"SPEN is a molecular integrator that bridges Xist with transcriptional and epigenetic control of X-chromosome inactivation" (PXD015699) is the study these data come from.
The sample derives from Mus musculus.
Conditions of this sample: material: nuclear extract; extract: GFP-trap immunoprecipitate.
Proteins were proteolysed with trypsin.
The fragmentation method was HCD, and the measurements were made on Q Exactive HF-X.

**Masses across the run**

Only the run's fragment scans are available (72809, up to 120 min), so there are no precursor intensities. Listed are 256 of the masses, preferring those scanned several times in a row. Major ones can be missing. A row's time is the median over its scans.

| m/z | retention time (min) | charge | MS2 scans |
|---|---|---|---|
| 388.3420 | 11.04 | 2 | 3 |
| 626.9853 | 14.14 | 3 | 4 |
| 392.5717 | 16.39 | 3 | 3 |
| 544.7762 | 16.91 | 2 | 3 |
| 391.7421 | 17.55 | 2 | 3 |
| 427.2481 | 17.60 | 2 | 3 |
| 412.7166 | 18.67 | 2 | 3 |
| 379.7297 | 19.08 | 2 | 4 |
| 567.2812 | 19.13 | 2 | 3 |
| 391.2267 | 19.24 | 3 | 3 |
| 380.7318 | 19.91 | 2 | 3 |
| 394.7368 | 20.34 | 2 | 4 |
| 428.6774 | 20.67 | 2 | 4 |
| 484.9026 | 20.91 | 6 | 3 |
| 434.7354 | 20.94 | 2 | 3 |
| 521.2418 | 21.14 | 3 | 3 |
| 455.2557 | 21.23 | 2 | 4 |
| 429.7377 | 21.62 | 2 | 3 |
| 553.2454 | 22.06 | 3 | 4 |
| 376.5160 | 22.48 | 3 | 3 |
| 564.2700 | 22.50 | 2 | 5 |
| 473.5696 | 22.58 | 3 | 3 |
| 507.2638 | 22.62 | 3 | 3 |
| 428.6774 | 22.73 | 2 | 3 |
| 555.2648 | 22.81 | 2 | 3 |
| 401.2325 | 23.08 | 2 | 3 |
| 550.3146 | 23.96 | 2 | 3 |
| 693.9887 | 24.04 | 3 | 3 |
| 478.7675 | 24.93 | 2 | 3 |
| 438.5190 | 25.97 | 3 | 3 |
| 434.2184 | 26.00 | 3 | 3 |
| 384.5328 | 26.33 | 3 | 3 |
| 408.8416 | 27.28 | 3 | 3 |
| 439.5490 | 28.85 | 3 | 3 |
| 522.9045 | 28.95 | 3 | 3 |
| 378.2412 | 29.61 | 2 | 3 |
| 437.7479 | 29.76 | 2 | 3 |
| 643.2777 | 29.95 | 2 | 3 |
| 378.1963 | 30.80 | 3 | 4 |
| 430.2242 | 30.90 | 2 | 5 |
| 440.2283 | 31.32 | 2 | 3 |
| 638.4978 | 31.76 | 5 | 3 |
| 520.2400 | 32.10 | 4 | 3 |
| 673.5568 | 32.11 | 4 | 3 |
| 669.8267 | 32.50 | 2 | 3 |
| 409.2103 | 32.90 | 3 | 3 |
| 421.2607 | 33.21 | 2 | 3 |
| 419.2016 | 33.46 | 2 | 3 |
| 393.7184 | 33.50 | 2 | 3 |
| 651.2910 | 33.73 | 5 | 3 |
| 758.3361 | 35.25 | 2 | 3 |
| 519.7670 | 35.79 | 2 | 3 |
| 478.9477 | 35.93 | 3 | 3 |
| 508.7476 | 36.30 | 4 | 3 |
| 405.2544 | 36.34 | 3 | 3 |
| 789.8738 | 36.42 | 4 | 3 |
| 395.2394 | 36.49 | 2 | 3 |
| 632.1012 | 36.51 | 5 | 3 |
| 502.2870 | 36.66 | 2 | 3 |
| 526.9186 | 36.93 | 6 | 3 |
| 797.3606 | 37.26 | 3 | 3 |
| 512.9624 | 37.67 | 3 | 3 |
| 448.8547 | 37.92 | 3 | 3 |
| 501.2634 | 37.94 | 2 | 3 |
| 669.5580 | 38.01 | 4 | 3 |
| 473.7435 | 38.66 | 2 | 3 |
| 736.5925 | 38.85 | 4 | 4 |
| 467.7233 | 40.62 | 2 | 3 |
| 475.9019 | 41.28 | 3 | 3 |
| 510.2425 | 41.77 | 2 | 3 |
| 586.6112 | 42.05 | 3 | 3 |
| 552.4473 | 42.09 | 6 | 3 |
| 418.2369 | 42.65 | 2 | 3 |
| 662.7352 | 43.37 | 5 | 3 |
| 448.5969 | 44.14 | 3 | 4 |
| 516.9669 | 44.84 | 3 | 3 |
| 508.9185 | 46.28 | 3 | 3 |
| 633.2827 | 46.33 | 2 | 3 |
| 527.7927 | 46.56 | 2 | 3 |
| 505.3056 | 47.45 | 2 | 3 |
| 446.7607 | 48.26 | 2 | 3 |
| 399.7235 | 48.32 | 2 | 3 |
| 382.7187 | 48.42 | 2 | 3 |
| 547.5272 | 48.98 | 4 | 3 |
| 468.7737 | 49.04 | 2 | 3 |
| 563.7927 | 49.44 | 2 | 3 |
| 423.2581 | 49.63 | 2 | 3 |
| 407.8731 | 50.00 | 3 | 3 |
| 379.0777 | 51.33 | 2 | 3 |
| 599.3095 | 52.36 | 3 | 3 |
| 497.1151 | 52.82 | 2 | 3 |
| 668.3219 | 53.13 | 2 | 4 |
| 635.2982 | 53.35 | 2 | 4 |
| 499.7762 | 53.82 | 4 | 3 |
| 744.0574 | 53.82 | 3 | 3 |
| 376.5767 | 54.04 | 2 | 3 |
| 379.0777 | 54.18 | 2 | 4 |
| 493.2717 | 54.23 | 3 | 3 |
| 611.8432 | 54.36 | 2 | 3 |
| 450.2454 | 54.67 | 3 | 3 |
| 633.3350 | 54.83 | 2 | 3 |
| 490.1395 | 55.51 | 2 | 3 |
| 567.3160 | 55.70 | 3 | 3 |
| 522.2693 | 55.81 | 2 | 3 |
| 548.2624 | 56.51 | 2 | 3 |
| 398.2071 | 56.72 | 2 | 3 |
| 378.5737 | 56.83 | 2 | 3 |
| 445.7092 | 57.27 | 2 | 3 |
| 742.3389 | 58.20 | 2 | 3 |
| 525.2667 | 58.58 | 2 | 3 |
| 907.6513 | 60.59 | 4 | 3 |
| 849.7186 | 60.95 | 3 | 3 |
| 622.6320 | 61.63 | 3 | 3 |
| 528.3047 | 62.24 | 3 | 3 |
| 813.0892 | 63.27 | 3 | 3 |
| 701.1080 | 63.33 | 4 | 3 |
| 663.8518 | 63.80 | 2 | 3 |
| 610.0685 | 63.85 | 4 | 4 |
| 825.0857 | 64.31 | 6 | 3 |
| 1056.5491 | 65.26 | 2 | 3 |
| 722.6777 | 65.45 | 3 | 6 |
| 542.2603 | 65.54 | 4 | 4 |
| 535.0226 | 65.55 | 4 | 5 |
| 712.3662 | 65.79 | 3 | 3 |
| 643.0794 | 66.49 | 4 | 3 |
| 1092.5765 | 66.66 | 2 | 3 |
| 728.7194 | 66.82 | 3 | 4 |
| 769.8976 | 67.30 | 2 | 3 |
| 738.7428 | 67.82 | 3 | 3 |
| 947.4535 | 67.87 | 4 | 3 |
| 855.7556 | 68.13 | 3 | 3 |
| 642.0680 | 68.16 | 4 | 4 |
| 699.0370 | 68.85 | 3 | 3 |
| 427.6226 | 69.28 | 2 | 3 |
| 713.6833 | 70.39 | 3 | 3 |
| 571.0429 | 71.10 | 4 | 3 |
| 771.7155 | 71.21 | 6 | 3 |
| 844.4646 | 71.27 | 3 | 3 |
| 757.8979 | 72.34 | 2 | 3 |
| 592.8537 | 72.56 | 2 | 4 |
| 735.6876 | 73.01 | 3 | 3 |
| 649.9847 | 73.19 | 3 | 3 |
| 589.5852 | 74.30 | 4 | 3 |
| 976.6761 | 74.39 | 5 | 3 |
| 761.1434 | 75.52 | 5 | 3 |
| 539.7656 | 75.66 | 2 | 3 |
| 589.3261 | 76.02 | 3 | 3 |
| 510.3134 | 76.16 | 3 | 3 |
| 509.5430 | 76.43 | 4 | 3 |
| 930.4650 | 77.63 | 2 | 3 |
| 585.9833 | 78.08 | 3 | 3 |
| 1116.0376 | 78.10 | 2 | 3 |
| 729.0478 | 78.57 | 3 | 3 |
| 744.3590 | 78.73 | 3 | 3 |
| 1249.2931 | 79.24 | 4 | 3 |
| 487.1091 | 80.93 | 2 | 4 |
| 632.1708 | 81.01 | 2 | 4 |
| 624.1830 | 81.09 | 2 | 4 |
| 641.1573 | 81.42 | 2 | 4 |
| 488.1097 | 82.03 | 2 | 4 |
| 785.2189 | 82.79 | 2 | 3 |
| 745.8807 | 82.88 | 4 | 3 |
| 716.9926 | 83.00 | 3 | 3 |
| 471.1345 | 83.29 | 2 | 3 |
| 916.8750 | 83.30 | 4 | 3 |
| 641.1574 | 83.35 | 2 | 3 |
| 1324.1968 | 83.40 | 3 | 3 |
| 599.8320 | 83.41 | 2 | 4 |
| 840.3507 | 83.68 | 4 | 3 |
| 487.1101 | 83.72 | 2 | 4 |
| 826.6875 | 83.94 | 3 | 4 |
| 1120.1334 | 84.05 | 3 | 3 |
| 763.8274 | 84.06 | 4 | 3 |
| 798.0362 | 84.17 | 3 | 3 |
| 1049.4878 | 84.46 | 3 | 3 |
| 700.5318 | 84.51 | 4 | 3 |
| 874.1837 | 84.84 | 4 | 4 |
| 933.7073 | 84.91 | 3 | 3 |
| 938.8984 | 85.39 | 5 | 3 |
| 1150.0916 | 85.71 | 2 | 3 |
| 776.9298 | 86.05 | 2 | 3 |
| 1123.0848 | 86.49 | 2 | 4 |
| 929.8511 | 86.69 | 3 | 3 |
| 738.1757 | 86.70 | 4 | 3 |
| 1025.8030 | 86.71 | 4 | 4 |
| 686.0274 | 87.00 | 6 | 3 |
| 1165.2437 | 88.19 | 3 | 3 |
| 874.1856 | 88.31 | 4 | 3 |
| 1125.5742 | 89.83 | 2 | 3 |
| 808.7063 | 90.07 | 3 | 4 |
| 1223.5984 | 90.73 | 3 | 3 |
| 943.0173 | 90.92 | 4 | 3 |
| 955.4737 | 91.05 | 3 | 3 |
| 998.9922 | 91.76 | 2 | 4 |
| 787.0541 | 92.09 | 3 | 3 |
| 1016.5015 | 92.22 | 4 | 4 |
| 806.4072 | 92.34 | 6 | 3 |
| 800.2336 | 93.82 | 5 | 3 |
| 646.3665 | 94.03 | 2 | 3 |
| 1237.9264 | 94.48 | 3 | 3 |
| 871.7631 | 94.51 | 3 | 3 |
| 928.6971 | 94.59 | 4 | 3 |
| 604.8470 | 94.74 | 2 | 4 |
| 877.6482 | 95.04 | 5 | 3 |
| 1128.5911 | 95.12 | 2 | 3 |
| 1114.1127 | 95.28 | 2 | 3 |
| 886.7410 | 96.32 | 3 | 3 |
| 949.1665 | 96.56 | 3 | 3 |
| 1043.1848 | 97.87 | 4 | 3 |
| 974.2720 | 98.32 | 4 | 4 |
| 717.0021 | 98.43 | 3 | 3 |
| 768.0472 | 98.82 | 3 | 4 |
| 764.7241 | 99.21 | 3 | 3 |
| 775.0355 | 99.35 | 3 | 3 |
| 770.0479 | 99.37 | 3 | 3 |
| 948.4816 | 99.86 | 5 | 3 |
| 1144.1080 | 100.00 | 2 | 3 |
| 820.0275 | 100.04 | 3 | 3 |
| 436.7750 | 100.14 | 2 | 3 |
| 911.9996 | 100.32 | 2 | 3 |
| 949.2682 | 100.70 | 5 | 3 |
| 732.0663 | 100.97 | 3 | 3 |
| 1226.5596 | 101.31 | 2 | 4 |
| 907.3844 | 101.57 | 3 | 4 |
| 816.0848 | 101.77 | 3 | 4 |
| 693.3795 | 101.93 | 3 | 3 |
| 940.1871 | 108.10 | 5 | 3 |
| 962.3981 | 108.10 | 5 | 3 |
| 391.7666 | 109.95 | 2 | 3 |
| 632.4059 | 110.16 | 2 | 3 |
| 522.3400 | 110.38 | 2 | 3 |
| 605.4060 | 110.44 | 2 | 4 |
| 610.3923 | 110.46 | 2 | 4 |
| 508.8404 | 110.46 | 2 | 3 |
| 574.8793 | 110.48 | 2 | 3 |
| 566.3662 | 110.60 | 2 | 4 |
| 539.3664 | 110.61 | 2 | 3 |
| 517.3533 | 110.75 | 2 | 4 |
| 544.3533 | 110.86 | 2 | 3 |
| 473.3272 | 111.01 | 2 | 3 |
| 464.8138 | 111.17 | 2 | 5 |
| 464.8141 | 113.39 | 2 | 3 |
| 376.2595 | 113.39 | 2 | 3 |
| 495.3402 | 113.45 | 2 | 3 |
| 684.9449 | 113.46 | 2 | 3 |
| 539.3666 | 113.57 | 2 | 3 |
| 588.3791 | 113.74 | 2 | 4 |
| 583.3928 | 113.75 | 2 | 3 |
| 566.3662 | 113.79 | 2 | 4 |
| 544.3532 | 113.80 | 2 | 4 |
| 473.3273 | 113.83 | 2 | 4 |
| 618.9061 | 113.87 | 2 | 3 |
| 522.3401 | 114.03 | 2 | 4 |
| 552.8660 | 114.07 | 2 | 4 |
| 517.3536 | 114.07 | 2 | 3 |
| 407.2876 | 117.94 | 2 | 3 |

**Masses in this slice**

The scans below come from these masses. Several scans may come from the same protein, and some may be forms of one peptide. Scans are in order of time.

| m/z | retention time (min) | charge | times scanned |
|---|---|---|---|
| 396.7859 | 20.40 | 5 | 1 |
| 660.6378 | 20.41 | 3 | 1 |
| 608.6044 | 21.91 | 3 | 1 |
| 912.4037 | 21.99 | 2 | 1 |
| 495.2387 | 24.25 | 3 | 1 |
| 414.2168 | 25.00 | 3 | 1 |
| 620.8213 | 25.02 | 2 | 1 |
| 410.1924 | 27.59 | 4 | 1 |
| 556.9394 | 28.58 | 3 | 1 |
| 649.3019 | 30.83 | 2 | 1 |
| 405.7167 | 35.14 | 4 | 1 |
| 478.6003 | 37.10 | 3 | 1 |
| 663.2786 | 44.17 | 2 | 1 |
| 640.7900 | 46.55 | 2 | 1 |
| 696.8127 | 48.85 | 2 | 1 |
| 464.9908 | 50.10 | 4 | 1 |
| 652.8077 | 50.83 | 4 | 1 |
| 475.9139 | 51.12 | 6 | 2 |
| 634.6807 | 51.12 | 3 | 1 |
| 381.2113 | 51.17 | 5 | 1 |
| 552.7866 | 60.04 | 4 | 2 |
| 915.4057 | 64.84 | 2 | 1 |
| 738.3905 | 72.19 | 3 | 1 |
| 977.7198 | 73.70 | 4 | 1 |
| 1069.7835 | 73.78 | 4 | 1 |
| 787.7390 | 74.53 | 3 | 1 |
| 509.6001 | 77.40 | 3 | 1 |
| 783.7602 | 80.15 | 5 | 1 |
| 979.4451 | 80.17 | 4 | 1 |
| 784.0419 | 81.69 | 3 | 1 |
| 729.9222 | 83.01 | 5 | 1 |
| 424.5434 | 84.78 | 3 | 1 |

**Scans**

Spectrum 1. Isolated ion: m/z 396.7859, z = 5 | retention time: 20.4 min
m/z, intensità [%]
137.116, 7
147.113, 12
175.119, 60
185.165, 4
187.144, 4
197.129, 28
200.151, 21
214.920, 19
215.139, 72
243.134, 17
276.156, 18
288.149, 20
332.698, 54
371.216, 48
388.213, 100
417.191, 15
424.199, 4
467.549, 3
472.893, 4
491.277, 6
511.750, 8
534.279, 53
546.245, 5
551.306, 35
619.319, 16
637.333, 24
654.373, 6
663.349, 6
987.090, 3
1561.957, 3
Proposed peptides: {"RMEEEQHHWDDRRR": "90%"}
From: Zinc finger RNA-binding protein (Zfr, O88532)
Annotated peaks: y1 175.119; b2 288.149; b3 417.191; y7-H2O++ 511.750; b4 546.245

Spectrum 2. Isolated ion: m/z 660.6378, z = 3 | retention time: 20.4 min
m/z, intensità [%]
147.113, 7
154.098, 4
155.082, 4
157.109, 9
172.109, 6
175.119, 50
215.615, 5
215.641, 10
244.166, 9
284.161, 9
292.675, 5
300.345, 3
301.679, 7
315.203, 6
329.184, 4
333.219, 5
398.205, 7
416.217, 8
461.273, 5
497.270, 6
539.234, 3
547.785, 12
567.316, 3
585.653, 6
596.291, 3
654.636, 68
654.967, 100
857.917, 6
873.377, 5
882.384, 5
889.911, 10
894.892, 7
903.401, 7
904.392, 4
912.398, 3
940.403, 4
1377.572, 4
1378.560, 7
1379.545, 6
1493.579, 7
Proposed peptides: {"RMEEEQHHWDDRRR": "90%"}
From: Zinc finger RNA-binding protein (Zfr, O88532)
Annotated peaks: y1-H2O 157.109; y1 175.119; y3++ 244.166; y4-H2O++ 292.675; y4++ 301.679; b8++ 539.234; p-H2O+++ 654.636; p-NH3+++ 654.967; b13-NH3++ 894.892; b13++ 903.401; y13++ 912.398; b7 940.403; b10 1378.560; b11 1493.579

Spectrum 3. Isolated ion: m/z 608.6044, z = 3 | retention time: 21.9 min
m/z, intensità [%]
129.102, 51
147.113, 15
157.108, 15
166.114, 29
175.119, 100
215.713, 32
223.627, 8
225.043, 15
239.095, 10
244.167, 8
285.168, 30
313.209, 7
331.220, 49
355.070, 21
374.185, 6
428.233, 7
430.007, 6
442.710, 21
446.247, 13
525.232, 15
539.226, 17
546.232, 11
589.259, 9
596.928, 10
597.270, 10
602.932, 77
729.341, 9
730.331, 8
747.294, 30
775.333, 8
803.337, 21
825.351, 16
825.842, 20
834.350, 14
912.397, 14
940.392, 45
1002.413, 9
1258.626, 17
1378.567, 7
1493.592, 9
Against scan 2, the neutral mass is about 156.10 Da lighter. The peaks in common include scan 2's b7, b8++, b10, b11 and y1. Moved by the same mass, divided by the ion's charge: scan 2's b13++ to 825.351 (b12++ here), y3++ to 166.114 (y2++ here), y4++ to 223.627 (y3++ here), y13++ to 834.350 (y12++ here).
Proposed peptides: {"RMEEEQHHWDDRR": "99%"}
From: Zinc finger RNA-binding protein (Zfr, O88532)
Annotated peaks: y1-H2O 157.108; y2++ 166.114; y1 175.119; y3++ 223.627; y2-H2O 313.209; y2 331.220; y5++ 374.185; y3-H2O 428.233; y6++ 442.710; y3 446.247; b8++ 539.226; b4 546.232; p-NH3+++ 602.932; y5-H2O 729.341; y5-NH3 730.331; b11++ 747.294; b6 803.337; b12++ 825.351; y12-NH3++ 825.842; y12++ 834.350; p++ 912.397; b7 940.392; b10 1378.567; b11 1493.592

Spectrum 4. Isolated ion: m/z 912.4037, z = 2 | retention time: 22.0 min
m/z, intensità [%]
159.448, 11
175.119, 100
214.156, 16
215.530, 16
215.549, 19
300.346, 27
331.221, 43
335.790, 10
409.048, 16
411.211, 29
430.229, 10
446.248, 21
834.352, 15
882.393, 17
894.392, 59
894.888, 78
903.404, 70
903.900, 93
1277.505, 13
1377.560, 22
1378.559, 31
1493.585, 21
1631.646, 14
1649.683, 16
Same neutral mass as scan 3, at another charge and at about the same time. Recurring here: that scan's b10, b11, y1, y2, y3 and y12++.
Proposed peptides: {"RMEEEQHHWDDRR": "90%"}
From: Zinc finger RNA-binding protein (Zfr, O88532)
Annotated peaks: y1 175.119; y2 331.221; y3 446.248; y12++ 834.352; p-H2O++ 903.404; p-H2O++ M+1 903.900; b10 1378.559; b11 1493.585; b12 1649.683

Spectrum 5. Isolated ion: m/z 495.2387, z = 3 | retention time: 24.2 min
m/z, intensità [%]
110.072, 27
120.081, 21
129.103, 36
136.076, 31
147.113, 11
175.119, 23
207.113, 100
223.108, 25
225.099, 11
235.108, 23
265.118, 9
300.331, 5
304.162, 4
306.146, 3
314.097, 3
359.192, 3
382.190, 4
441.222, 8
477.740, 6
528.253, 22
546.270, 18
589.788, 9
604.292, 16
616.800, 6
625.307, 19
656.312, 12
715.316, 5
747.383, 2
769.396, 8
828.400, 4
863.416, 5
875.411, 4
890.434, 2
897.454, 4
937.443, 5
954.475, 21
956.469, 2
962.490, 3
Proposed peptides: {"SFASHGQLQSHER": "99%"}
From: RIKEN cDNA A630089N07 gene (A630089N07Rik, A0A338P6Q3)
Annotated peaks: immonium H 110.072; immonium F 120.081; y1 175.119; a2 207.113; SH internal 225.099; b2 235.108; y2 304.162; b3 306.146; y3 441.222; y8++ 477.740; y4 528.253; y9++ 546.270; y10++ 589.788; y11++ 625.307; y5 656.312; b7 715.316; y6 769.396; b8 828.400; y7 897.454; y8-NH3 937.443; y8 954.475; b9 956.469

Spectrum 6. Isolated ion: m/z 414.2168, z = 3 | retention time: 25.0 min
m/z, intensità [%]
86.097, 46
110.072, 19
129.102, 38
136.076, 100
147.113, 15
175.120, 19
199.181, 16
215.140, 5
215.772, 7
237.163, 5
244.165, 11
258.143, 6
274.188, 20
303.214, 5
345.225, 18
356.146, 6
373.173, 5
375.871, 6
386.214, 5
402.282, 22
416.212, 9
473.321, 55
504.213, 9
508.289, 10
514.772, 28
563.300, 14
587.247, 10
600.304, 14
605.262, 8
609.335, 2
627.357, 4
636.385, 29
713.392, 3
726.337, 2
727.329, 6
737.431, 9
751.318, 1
Proposed peptides: {"KEDMTYAVRK": "99%"}
From: Serine/arginine-rich splicing factor 1 (Srsf1, Q6PDM2)
Annotated peaks: y1-H2O 129.102; immonium Y 136.076; y1 147.113; y4++ 237.163; b2 258.143; y2 303.214; b3-NH3 356.146; b3 373.173; y3 402.282; y4 473.321; b4 504.213; b5-H2O 587.247; b5 605.262; y5 636.385; y6 737.431

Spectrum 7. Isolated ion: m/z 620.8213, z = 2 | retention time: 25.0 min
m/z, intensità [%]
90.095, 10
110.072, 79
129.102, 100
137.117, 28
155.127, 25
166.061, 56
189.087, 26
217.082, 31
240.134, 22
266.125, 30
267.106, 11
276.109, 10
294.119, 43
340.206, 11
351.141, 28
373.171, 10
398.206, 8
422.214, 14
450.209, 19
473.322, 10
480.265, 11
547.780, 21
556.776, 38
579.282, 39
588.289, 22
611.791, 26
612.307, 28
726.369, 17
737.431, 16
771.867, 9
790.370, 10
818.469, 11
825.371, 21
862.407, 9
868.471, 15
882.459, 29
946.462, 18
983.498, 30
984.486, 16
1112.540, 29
The same neutral mass as scan 6, at another charge and at about the same time. Shared peaks include that scan's b3, y4 and y6.
Proposed peptides: {"KEDMTYAVRK": "99%"}
From: Serine/arginine-rich splicing factor 1 (Srsf1, Q6PDM2)
Annotated peaks: y1-H2O 129.102; b2-H2O 240.134; b3 373.171; y4 473.322; y9++ 556.776; p-NH3++ 612.307; y6 737.431; y7 868.471; y8 983.498; y9 1112.540

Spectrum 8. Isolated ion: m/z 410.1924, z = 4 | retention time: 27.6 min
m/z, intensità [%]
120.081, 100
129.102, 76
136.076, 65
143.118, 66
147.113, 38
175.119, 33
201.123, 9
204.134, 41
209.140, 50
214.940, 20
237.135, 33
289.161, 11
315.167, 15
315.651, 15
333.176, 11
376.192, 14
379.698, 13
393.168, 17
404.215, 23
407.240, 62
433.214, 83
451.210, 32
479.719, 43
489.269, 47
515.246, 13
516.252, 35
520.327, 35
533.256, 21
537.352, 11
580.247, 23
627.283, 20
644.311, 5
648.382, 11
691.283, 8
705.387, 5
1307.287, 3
Proposed peptides: {"RRDSDGVDGFEAEGK": "99%"}
From: Zinc finger RNA-binding protein (Zfr, O88532)
Annotated peaks: immonium F 120.081; y1-H2O 129.102; y1 147.113; y2 204.134; y3-H2O 315.167; b5++ 315.651; y3 333.176; y4 404.215; b8++ 451.210; b9++ 479.719; y5-H2O 515.246; y5 533.256

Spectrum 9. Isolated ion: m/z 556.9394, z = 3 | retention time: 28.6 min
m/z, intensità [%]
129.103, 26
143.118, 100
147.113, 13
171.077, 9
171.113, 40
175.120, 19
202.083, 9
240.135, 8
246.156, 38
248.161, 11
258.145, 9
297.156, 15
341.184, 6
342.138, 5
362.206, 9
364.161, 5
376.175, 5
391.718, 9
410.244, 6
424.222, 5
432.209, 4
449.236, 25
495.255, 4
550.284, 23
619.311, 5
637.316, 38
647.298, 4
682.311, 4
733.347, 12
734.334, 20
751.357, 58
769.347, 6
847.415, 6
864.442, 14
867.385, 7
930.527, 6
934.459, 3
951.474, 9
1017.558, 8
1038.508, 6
Proposed peptides: {"GLSTTGNSSLNSTSNTK": "99%"}
From: Zinc finger RNA-binding protein (Zfr, O88532)
Annotated peaks: y1-H2O 129.103; a2 143.118; y1 147.113; b2 171.113; NS internal 202.083; b3-H2O 240.135; y2 248.161; b3 258.145; b4-H2O 341.184; y3 362.206; y4-NH3 432.209; y4 449.236; y5 550.284; y6-H2O 619.311; y6 637.316; y13-NH3++ 647.298; y7-H2O 733.347; y7-NH3 734.334; y7 751.357; y8-NH3 847.415; y8 864.442; y9 951.474; y10 1038.508

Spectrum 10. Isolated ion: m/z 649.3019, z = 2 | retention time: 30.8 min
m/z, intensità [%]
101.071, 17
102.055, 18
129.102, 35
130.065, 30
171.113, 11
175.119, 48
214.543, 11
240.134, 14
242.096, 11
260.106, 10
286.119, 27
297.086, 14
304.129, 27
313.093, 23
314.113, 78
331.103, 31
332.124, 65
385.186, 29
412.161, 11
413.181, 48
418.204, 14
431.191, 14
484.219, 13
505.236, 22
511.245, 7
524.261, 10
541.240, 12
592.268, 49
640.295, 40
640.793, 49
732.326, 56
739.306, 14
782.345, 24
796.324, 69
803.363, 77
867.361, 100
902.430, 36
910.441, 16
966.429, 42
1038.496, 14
Proposed peptides: {"QMQKEEYWR": "99%"}
From: Zinc finger RNA-binding protein (Zfr, O88532)
Annotated peaks: a1 101.071; immonium E 102.055; y1 175.119; b2-H2O 242.096; b2 260.106; y7-NH3++ 511.245; y3 524.261; p-H2O++ 640.295; p-NH3++ 640.793; y5 782.345; y6 910.441; y7 1038.496

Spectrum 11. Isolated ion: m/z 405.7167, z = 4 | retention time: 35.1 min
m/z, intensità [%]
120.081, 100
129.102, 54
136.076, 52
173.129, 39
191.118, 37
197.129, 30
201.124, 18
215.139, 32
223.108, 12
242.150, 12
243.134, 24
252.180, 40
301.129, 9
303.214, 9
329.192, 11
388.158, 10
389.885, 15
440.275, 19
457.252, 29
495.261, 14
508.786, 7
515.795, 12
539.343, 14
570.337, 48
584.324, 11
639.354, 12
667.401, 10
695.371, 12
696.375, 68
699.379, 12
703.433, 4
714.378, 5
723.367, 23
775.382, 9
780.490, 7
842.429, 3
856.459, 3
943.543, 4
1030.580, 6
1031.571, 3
Proposed peptides: {"AFAYHSYLQVHKR": "99%"}
From: RIKEN cDNA A630089N07 gene (A630089N07Rik, A0A338P6Q3)
Annotated peaks: immonium F 120.081; immonium Y 136.076; a2 191.118; y2 303.214; y9+++ 389.885; y3 440.275; y8++ 515.795; y4 539.343; y9++ 584.324; y5 667.401; b12++ 723.367; y6 780.490; y7 943.543; y8 1030.580

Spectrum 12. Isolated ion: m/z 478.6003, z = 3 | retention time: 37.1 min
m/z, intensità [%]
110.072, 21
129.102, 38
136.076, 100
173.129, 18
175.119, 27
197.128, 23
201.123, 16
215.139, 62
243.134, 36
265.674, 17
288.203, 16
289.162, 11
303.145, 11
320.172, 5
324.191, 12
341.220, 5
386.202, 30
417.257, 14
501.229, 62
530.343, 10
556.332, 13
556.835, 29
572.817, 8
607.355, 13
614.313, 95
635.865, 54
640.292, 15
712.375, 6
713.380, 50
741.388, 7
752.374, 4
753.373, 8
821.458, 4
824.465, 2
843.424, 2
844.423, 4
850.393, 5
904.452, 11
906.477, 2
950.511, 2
Proposed peptides: {"YGAIRDIDLKNR": "99%"}
From: Serine/arginine-rich splicing factor 1 (Srsf1, Q6PDM2)
Annotated peaks: immonium Y 136.076; y1 175.119; y4++ 265.674; y2 289.162; y3 417.257; y4 530.343; y10++ 607.355; y11++ 635.865; b8 904.452

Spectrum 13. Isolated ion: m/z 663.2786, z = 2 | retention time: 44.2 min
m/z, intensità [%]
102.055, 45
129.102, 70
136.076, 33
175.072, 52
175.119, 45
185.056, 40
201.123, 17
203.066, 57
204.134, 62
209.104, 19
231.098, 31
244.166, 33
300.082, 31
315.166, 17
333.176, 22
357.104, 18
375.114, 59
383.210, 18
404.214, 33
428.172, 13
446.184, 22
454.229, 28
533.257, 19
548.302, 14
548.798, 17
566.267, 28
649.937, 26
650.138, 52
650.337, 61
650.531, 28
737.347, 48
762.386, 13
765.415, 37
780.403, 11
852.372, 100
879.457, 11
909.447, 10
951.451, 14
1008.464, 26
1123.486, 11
Against scan 8, this peptide measures about 312.20 Da lighter. The peaks in common include that scan's y2, y3, y4 and y5.
Proposed peptides: {"DSDGVDGFEAEGK": "99%"}
From: Zinc finger RNA-binding protein (Zfr, O88532)
Annotated peaks: immonium E 102.055; y1-H2O 129.102; a2 175.072; b2-H2O 185.056; b2 203.066; y2 204.134; b3-H2O 300.082; y3-H2O 315.166; y3 333.176; b4-H2O 357.104; b4 375.114; y4 404.214; y5 533.257; y7 737.347; y8 852.372; y9 951.451; y10 1008.464; y11 1123.486
Another precursor seems to contribute: AHSVNGITEEANPTIYSGK (3+, m/z 663.33): b2 209.104; y4 454.229; b6 566.267; y7 765.415; b8 780.403; y8 879.457; b9 909.447

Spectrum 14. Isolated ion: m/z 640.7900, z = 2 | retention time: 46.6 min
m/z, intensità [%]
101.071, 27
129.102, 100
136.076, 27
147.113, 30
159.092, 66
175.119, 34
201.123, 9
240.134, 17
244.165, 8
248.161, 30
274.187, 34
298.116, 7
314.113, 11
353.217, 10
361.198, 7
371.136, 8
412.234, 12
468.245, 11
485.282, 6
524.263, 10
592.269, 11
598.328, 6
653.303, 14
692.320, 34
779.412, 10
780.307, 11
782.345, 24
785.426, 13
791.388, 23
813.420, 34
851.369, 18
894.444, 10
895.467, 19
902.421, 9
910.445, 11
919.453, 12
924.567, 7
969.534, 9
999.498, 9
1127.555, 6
Against scan 10, this peptide measures about 17.02 Da lighter. Shared peaks include scan 10's y1, y3, y5 and y6.
Proposed peptides: {"(pyro)-QMQKEEYWR": "99%"}
From: Zinc finger RNA-binding protein (Zfr, O88532)
Annotated peaks: immonium Q 101.071; immonium Y 136.076; immonium W 159.092; y1 175.119; y2 361.198; b3 371.136; y3 524.263; y4 653.303; y5 782.345; y6 910.445

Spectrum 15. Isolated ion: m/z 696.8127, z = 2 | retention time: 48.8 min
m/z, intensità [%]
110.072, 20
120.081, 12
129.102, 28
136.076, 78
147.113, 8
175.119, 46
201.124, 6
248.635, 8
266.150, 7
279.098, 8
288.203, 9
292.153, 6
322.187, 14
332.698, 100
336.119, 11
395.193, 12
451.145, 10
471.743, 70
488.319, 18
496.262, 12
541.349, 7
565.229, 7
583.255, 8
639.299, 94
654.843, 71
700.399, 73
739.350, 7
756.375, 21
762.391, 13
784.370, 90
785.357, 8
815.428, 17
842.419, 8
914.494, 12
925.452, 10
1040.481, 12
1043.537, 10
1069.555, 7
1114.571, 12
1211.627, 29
Proposed peptides: {"DGYDYDGYRLR": "99%"}
From: Serine/arginine-rich splicing factor 1 (Srsf1, Q6PDM2)
Annotated peaks: immonium Y 136.076; y1 175.119; YD internal 279.098; y2 288.203; y5++ 332.698; b3 336.119; b4 451.145; y7++ 471.743; y10++ 639.299; y6-NH3 762.391; y7-NH3 925.452; y8-NH3 1040.481

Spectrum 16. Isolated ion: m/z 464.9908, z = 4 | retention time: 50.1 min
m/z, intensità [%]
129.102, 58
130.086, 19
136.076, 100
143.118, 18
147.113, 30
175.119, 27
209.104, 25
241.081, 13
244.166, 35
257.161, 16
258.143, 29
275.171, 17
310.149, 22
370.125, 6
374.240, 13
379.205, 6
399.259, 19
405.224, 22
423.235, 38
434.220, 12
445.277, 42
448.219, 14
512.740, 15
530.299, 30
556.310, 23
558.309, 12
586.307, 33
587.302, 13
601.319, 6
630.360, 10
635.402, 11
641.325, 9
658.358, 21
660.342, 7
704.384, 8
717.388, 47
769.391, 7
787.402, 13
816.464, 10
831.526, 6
Proposed peptides: {"HATIYPTEEELQAVQK": "99%"}
From: Zinc finger RNA-binding protein (Zfr, O88532)
Annotated peaks: y1-H2O 129.102; y1-NH3 130.086; immonium Y 136.076; y1 147.113; b2 209.104; y2-H2O 257.161; y2-NH3 258.143; y2 275.171; b3 310.149; y3 374.240; b4-H2O 405.224; b4 423.235; y4 445.277; b8-H2O++ 448.219; b9-H2O++ 512.740; y5-NH3 556.310

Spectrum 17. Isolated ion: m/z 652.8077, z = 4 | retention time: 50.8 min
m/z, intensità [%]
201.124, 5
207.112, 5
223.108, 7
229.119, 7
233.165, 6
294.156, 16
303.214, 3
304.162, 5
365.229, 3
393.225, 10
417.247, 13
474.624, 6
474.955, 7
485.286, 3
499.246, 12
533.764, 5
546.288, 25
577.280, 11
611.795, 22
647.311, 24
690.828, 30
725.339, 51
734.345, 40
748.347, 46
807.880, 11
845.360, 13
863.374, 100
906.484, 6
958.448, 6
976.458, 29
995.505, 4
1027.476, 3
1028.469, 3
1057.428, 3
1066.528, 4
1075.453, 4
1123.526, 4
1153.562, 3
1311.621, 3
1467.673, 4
Proposed peptides: {"VGHVTERTDASSASSFLDSDELER": "99%"}
From: RNA-binding protein 39 (Rbm39, Q8VH51)
Annotated peaks: VT internal 201.124; LD internal 229.119; b3 294.156; y2 304.162; a4 365.229; b4 393.225; y3 417.247; b10++ 533.764; y4 546.288; b11++ 577.280; b12-H2O++ 611.795; b13-H2O++ 647.311; b14-H2O++ 690.828; b15-H2O++ 734.345; y6 748.347; b16-H2O++ 807.880; y7-H2O 845.360; y7 863.374; y8-H2O 958.448; y8 976.458; b10 1066.528; y9 1123.526; b11 1153.562; b13 1311.621; b15-H2O 1467.673

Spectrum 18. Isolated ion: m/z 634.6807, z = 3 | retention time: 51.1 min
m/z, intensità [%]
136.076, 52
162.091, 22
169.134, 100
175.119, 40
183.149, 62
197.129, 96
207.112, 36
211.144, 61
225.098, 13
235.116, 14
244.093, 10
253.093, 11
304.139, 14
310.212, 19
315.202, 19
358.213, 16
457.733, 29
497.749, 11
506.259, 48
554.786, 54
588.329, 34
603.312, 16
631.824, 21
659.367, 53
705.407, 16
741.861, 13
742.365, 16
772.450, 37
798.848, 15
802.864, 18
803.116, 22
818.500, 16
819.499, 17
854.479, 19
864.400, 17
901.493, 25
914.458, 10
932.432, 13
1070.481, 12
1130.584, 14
Proposed peptides: {"KALEQLNGFELAGRPMK": "90%"}
From: RNA-binding protein 39 (Rbm39, Q8VH51)
Annotated peaks: y5 588.329; y6 659.367; y7 772.450; b8 854.479; y8 901.493; b10 1130.584

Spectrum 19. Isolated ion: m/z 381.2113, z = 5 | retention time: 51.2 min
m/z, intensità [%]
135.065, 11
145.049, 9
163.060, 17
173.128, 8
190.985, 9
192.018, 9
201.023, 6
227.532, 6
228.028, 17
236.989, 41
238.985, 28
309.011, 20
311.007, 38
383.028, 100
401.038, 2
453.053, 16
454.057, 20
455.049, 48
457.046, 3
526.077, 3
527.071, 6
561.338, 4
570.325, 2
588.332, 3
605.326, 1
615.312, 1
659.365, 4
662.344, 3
Proposed peptides: {"KALEQLNGFELAGRPMK": "60%"}
From: RNA-binding protein 39 (Rbm39, Q8VH51), if the peptide is right
Annotated peaks: b5 570.325; y5 588.332; y6 659.365

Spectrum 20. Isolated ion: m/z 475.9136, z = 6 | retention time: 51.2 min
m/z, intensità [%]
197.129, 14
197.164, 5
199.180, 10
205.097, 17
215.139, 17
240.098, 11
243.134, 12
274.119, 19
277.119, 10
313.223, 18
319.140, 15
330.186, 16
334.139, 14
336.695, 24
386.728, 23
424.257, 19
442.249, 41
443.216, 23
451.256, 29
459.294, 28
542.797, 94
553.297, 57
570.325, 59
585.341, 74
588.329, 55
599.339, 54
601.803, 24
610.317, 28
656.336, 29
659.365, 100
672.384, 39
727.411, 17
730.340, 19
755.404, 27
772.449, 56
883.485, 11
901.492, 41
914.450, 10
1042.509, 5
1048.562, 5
Proposed peptides: {"RSENRVVVSGLPPSGSWQDLKDHMR": "90%"}
From: Serine/arginine-rich splicing factor 1 (Srsf1, Q6PDM2)
Annotated peaks: y3 443.216; b10++ 542.797; b11++ 599.339; y12++ 730.340; y7 914.450; y8 1042.509

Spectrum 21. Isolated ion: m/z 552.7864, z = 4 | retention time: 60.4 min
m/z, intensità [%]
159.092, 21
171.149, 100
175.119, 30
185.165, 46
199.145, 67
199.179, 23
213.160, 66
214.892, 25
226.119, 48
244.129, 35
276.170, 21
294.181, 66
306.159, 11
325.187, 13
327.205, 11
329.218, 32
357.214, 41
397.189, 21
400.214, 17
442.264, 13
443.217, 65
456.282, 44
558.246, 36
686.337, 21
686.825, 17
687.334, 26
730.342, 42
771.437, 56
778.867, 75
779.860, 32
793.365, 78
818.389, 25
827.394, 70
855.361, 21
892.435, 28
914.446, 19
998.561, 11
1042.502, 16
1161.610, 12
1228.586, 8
Relative to scan 20, the neutral mass is about 642.32 Da lighter. Recurring here: that scan's y3, y7, y8 and y12++.
Proposed peptides: {"VVVSGLPPSGSWQDLKDHMR": "99%"}
From: Serine/arginine-rich splicing factor 1 (Srsf1, Q6PDM2)
Annotated peaks: immonium W 159.092; a2 171.149; y1 175.119; b2 199.145; KD internal 244.129; y2 306.159; DLK internal 357.214; y6++ 400.214; b5 442.264; y3 443.217; y4 558.246; y5 686.337; y11++ 686.825; y12++ 730.342; y13++ 778.867; y14-H2O++ 818.389; y14++ 827.394; y7 914.446; y8 1042.502; y9 1228.586

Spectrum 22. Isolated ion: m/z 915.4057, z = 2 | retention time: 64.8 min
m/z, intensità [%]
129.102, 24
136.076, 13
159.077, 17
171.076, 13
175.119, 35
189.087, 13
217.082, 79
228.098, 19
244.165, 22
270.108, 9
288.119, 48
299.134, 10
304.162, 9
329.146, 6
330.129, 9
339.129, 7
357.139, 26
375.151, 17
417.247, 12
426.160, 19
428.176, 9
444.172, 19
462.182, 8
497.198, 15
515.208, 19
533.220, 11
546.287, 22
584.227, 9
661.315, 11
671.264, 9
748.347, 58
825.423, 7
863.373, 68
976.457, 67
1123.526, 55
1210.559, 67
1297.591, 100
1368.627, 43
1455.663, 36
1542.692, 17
Relative to scan 17, the neutral mass is about 778.40 Da lighter. The peaks in common include that scan's y2, y3, y4, y6, y7, y8 and y9. Shifted by that mass: that scan's b10 to 288.119 (b3 here), b11 to 375.151 (b4 here), b13 to 533.220 (b6 here).
Proposed peptides: {"TDASSASSFLDSDELER": "99%"}
From: RNA-binding protein 39 (Rbm39, Q8VH51)
Annotated peaks: AS internal 159.077; y1 175.119; a2 189.087; b2 217.082; b3-H2O 270.108; b3 288.119; y2 304.162; b4-H2O 357.139; b4 375.151; y3 417.247; b5-H2O 444.172; b5 462.182; b6-H2O 515.208; b6 533.220; y4 546.287; y5 661.315; y6 748.347; y7 863.373; y8 976.457; y9 1123.526; y10 1210.559; y11 1297.591; y12 1368.627; y13 1455.663; y14 1542.692

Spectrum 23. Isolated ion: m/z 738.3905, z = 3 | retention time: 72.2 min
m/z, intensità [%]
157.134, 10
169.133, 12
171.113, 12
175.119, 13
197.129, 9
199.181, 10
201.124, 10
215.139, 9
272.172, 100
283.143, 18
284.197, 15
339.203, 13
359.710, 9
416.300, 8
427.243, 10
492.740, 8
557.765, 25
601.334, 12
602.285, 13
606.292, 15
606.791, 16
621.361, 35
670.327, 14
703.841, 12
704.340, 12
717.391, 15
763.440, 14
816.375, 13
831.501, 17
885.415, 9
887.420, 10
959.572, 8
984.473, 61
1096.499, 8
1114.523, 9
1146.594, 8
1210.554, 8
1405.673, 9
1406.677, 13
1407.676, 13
Proposed peptides: {"AAPPALLEPLQQPADVSQDPR": "90%"}
From: Mediator of RNA polymerase II transcription subunit 25 (Med25, Q8VCB2)
Annotated peaks: y1 175.119; y2 272.172; PLQ internal 339.203; y9++ 492.740; y5 602.285; PPALLE internal 621.361; b8 763.440; y7 816.375; y8 887.420; y9 984.473

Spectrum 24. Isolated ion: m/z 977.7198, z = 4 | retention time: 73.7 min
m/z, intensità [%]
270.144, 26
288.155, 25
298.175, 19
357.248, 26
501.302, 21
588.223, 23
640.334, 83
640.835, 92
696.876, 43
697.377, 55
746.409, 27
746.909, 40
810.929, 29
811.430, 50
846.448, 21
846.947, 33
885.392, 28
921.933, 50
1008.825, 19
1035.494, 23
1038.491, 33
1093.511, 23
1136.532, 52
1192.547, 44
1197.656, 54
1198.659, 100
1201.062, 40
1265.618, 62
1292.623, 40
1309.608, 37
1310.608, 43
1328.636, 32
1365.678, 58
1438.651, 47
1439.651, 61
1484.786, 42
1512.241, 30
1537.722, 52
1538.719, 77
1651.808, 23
Proposed peptides: {"QDAGSEPVTPASLAALQSDVQPVGHDYVEEVRNDEGK": "60%"}
From: Zinc finger RNA-binding protein (Zfr, O88532), if the peptide is right
Annotated peaks: TPA internal 270.144; PVT internal 298.175; b6 588.223; b9 885.392; y16++ 921.933; y18++ 1035.494; y20++ 1136.532; b34+++ 1192.547; y23++ 1292.623; y28++ 1512.241; b30-NH3++ 1537.722; y31-H2O++ 1651.808

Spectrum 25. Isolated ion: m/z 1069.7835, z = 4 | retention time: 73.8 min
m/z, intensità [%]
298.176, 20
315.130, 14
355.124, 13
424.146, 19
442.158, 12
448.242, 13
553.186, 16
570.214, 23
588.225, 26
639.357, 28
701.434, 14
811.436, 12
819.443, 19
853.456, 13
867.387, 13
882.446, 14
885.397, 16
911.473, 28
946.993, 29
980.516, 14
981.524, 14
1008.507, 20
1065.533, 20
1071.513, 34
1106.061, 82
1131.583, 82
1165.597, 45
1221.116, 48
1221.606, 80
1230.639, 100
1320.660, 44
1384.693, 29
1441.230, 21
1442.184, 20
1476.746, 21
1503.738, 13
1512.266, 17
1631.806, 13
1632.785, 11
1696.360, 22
Proposed peptides: {"QDAGSEPVTPASLAALQSDVQPVGHDYVEEVRNDEGKVIR": "90%"}
From: Zinc finger RNA-binding protein (Zfr, O88532)
Annotated peaks: PVT internal 298.176; b3 315.130; b4-NH3 355.124; b5-NH3 442.158; b6-H2O 570.214; b6 588.225; y6 701.434; y14++ 853.456; b9-H2O 867.387; b9 885.397; y27+++ 1008.507; p-NH3++++ 1065.533; y19++ 1106.061; y23++ 1320.660; y24++ 1384.693; y25++ 1441.230; y26++ 1476.746; y27-NH3++ 1503.738; y27++ 1512.266; y31++ 1696.360

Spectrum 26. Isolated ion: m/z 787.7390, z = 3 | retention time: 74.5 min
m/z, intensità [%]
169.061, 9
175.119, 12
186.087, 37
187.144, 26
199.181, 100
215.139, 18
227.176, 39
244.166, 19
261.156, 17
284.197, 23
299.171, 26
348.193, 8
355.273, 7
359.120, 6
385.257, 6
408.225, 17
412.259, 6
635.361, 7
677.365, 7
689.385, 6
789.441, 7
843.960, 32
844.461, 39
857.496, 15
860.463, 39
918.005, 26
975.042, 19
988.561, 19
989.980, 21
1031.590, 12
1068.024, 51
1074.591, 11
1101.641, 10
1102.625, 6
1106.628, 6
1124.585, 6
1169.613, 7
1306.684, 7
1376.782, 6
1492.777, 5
Proposed peptides: {"IIGVDENEDFQLKGPANIFNK": "50%", "IIGVDENEDFQIKGPANIFNK": "50%"}
From: LINE-1 retrotransposable element ORF1 protein (O08905)
Annotated peaks (top candidate): AN internal 186.087; a2 199.181; b2 227.176; y2 261.156; b3 284.197; ANI internal 299.171; DEN internal 359.120; y3 408.225; y8 860.463; y9 988.561; y17++ 989.980; y19++ 1068.024; y10 1101.641; y12 1376.782

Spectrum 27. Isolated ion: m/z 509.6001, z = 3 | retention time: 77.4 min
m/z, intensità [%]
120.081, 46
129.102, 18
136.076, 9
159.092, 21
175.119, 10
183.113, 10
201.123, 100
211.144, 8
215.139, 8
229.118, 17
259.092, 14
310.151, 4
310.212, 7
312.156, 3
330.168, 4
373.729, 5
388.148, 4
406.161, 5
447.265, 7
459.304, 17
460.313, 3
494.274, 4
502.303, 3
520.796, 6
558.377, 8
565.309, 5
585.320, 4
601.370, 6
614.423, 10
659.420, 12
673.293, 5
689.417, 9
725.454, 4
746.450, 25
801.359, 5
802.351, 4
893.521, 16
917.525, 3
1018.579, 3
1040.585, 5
Proposed peptides: {"DLEEFFSTVGKVR": "99%"}
From: RNA-binding protein 39 (Rbm39, Q8VH51)
Annotated peaks: immonium F 120.081; y1 175.119; a2 201.123; b2 229.118; EE internal 259.092; a3 330.168; y7++ 373.729; EEF-H2O internal 388.148; EEF internal 406.161; y8++ 447.265; y4 459.304; y9++ 520.796; y5 558.377; y10++ 585.320; y6 659.420; y7 746.450; y8 893.521; y9 1040.585

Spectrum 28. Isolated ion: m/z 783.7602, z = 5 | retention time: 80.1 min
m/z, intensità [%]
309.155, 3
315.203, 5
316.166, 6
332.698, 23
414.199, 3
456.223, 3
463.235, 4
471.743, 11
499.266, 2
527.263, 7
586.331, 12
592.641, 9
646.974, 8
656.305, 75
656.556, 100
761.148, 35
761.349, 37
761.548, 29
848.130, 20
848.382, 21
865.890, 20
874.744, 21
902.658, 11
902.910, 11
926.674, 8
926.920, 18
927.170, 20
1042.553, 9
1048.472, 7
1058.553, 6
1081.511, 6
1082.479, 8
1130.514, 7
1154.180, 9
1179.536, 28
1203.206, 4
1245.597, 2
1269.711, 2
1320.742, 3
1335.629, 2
Proposed peptides: {"GGPPFAFVEFEDPRDAEDAVYGRDGYDYDGYRLR": "60%"}
From: Serine/arginine-rich splicing factor 1 (Srsf1, Q6PDM2), if the peptide is right
Annotated peaks: b4 309.155; y5++ 332.698; b5 456.223; y7-NH3++ 463.235; y7++ 471.743; a6 499.266; b6 527.263; y16+++ 646.974; y22+++ 874.744

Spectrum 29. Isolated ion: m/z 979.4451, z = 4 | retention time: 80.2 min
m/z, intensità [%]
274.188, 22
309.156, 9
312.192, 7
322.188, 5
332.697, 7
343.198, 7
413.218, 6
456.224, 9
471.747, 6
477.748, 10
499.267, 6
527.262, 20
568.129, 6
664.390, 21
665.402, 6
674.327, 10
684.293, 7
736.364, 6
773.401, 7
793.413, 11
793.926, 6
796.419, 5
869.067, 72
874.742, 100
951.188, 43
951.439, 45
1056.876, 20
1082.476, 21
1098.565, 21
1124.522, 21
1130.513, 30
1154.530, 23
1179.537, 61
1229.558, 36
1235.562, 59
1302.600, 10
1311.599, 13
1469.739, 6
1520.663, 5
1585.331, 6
Proposed peptides: {"GGPPFAFVEFEDPRDAEDAVYGRDGYDYDGYRLR": "60%"}
From: Serine/arginine-rich splicing factor 1 (Srsf1, Q6PDM2), if the peptide is right
Annotated peaks: b4 309.156; y5++ 332.697; PPFA internal 413.218; b5 456.224; y7++ 471.747; a6 499.267; b6 527.262; y5 664.390; b7 674.327; PRDAED internal 684.293; b8 773.401; y22+++ 874.742; y22-H2O++ 1302.600; y22++ 1311.599

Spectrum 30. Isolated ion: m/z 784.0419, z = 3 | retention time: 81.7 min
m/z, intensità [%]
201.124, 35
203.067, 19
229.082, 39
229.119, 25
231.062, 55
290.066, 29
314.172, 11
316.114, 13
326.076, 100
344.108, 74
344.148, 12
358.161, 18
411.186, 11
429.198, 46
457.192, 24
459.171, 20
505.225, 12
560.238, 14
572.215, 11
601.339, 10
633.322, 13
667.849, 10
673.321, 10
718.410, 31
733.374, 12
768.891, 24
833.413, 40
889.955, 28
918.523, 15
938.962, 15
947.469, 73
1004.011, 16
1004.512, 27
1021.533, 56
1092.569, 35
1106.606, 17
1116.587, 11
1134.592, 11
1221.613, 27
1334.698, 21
Proposed peptides: {"(ac)-ADDIDIEAMLEAPYKKDENK": "99%"}
From: RNA-binding protein 39 (Rbm39, Q8VH51)
Annotated peaks: DI-CO internal 201.124; DD-CO internal 203.067; b2 229.082; DI internal 229.119; DD internal 231.062; IEA internal 314.172; a3 316.114; b3 344.108; DDI internal 344.148; DIE internal 358.161; a4 429.198; b4 457.192; DDID internal 459.171; y4 505.225; y5 633.322; y11++ 667.849; y12++ 733.374; y13++ 768.891; y14++ 833.413; y15++ 889.955; y16-NH3++ 938.962; y16++ 947.469; y17++ 1004.011; y8-NH3 1004.512; y8 1021.533; y9 1092.569; y10 1221.613; y11 1334.698

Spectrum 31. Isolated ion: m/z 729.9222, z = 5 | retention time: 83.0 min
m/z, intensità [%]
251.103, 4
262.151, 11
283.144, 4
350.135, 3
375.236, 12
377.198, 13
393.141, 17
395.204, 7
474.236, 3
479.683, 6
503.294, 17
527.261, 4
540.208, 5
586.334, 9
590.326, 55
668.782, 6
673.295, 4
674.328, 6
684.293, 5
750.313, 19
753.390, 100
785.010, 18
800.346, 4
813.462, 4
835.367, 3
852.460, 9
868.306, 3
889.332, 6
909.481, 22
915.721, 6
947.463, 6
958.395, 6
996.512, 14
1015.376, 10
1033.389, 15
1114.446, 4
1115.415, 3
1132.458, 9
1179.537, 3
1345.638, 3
Proposed peptides: {"GGPPFAFVEFEDPRDAEDAVYGRDGYDYDGYR": "90%"}
From: Serine/arginine-rich splicing factor 1 (Srsf1, Q6PDM2)
Annotated peaks: y3 395.204; b6 527.261; y11++ 668.782; y5 673.295; b7 674.328; y12++ 750.313; y20+++ 785.010; y14++ 835.367; y24+++ 958.395

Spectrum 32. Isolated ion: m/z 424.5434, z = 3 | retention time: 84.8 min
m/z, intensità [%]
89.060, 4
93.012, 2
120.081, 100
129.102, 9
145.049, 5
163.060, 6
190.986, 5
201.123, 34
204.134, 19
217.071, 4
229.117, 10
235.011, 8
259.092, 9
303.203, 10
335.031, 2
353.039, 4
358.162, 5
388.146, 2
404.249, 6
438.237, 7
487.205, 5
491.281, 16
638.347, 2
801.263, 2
Relative to scan 27, this peptide measures about 255.17 Da lighter. Shared peaks include scan 27's b2. Moved by the same mass: that scan's y4 to 204.134 (y2 here), y5 to 303.203 (y3 here), y6 to 404.249 (y4 here), y7 to 491.281 (y5 here), y8 to 638.347 (y6 here).
Proposed peptides: {"DLEEFFSTVGK": "99%"}
From: RNA-binding protein 39 (Rbm39, Q8VH51)
Annotated peaks: immonium F 120.081; y1-H2O 129.102; a2 201.123; y2 204.134; b2 229.117; EE internal 259.092; y3 303.203; b3 358.162; y4 404.249; b4 487.205; y5 491.281; y6 638.347

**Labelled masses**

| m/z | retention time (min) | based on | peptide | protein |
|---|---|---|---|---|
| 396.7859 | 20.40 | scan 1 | RMEEEQHHWDDRRR | Zfr |
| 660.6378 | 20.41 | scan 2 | RMEEEQHHWDDRRR | Zfr |
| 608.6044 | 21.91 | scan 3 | RMEEEQHHWDDRR | Zfr |
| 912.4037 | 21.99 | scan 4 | RMEEEQHHWDDRR | Zfr |
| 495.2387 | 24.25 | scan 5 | SFASHGQLQSHER | RIKEN cDNA A630089N07 gene (A0A338P6Q3) |
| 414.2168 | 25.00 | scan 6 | KEDMTYAVRK | Srsf1 |
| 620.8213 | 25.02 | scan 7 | KEDMTYAVRK | Srsf1 |
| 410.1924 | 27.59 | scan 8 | RRDSDGVDGFEAEGK | Zfr |
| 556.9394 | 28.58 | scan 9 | GLSTTGNSSLNSTSNTK | Zfr |
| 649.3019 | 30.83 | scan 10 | QMQKEEYWR | Zfr |
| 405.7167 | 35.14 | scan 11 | AFAYHSYLQVHKR | RIKEN cDNA A630089N07 gene (A0A338P6Q3) |
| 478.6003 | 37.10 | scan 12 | YGAIRDIDLKNR | Srsf1 |
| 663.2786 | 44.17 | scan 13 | DSDGVDGFEAEGK | Zfr |
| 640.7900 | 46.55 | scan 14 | (pyro)-QMQKEEYWR | Zfr |
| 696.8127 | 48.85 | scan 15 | DGYDYDGYRLR | Srsf1 |
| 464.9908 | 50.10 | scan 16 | HATIYPTEEELQAVQK | Zfr |
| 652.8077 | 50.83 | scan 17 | VGHVTERTDASSASSFLDSDELER | Rbm39 |
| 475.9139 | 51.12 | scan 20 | RSENRVVVSGLPPSGSWQDLKDHMR | Srsf1 |
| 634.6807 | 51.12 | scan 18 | KALEQLNGFELAGRPMK | Rbm39 |
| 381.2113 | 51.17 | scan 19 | KALEQLNGFELAGRPMK (uncertain) | Rbm39, if the peptide is right |
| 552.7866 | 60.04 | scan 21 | VVVSGLPPSGSWQDLKDHMR | Srsf1 |
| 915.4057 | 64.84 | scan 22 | TDASSASSFLDSDELER | Rbm39 |
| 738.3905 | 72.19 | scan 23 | AAPPALLEPLQQPADVSQDPR | Med25 |
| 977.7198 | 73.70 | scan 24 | QDAGSEPVTPASLAALQSDVQPVGHDYVEEVRNDEGK (uncertain) | Zfr, if the peptide is right |
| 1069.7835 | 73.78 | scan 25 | QDAGSEPVTPASLAALQSDVQPVGHDYVEEVRNDEGKVIR | Zfr |
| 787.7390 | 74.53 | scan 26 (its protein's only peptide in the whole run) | IIGVDENEDFQLKGPANIFNK (I or L uncertain) | LINE-1 retrotransposable element ORF1 protein (O08905) (rests on one peptide) |
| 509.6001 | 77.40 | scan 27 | DLEEFFSTVGKVR | Rbm39 |
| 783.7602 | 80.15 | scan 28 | GGPPFAFVEFEDPRDAEDAVYGRDGYDYDGYRLR (uncertain) | Srsf1, if the peptide is right |
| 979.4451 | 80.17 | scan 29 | GGPPFAFVEFEDPRDAEDAVYGRDGYDYDGYRLR (uncertain) | Srsf1, if the peptide is right |
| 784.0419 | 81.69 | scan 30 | (ac)-ADDIDIEAMLEAPYKKDENK | Rbm39 |
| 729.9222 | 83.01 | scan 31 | GGPPFAFVEFEDPRDAEDAVYGRDGYDYDGYR | Srsf1 |
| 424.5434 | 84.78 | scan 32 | DLEEFFSTVGK | Rbm39 |

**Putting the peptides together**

- Scans 1, 2, 3, 4, 8, 9, 10, 13, 14, 16 and 25: 8 peptides of Zinc finger RNA-binding protein (Zfr, O88532). These scans cover residues 468-484, 542-581, 639-647, 670-683, 731-746 and 1051-1065 of its 1074 residues. Scan 24 may belong here too.
- Scans 5 and 11: 2 peptides of RIKEN cDNA A630089N07 gene (A630089N07Rik, A0A338P6Q3). These scans cover residues 216-228 and 300-312 of its 587 residues.
- Scans 6, 7, 12, 15, 20, 21 and 31: 6 peptides of Serine/arginine-rich splicing factor 1 (Srsf1, Q6PDM2). These scans cover residues 39-50, 52-85, 118-142 and 165-174 of its 248 residues. Scans 28 and 29 may belong here too.
- Scans 17, 18, 22, 27, 30 and 32: 6 peptides of RNA-binding protein 39 (Rbm39, Q8VH51). These scans cover residues 2-21, 168-180 and 306-346 of its 530 residues. Scan 19 may belong here too.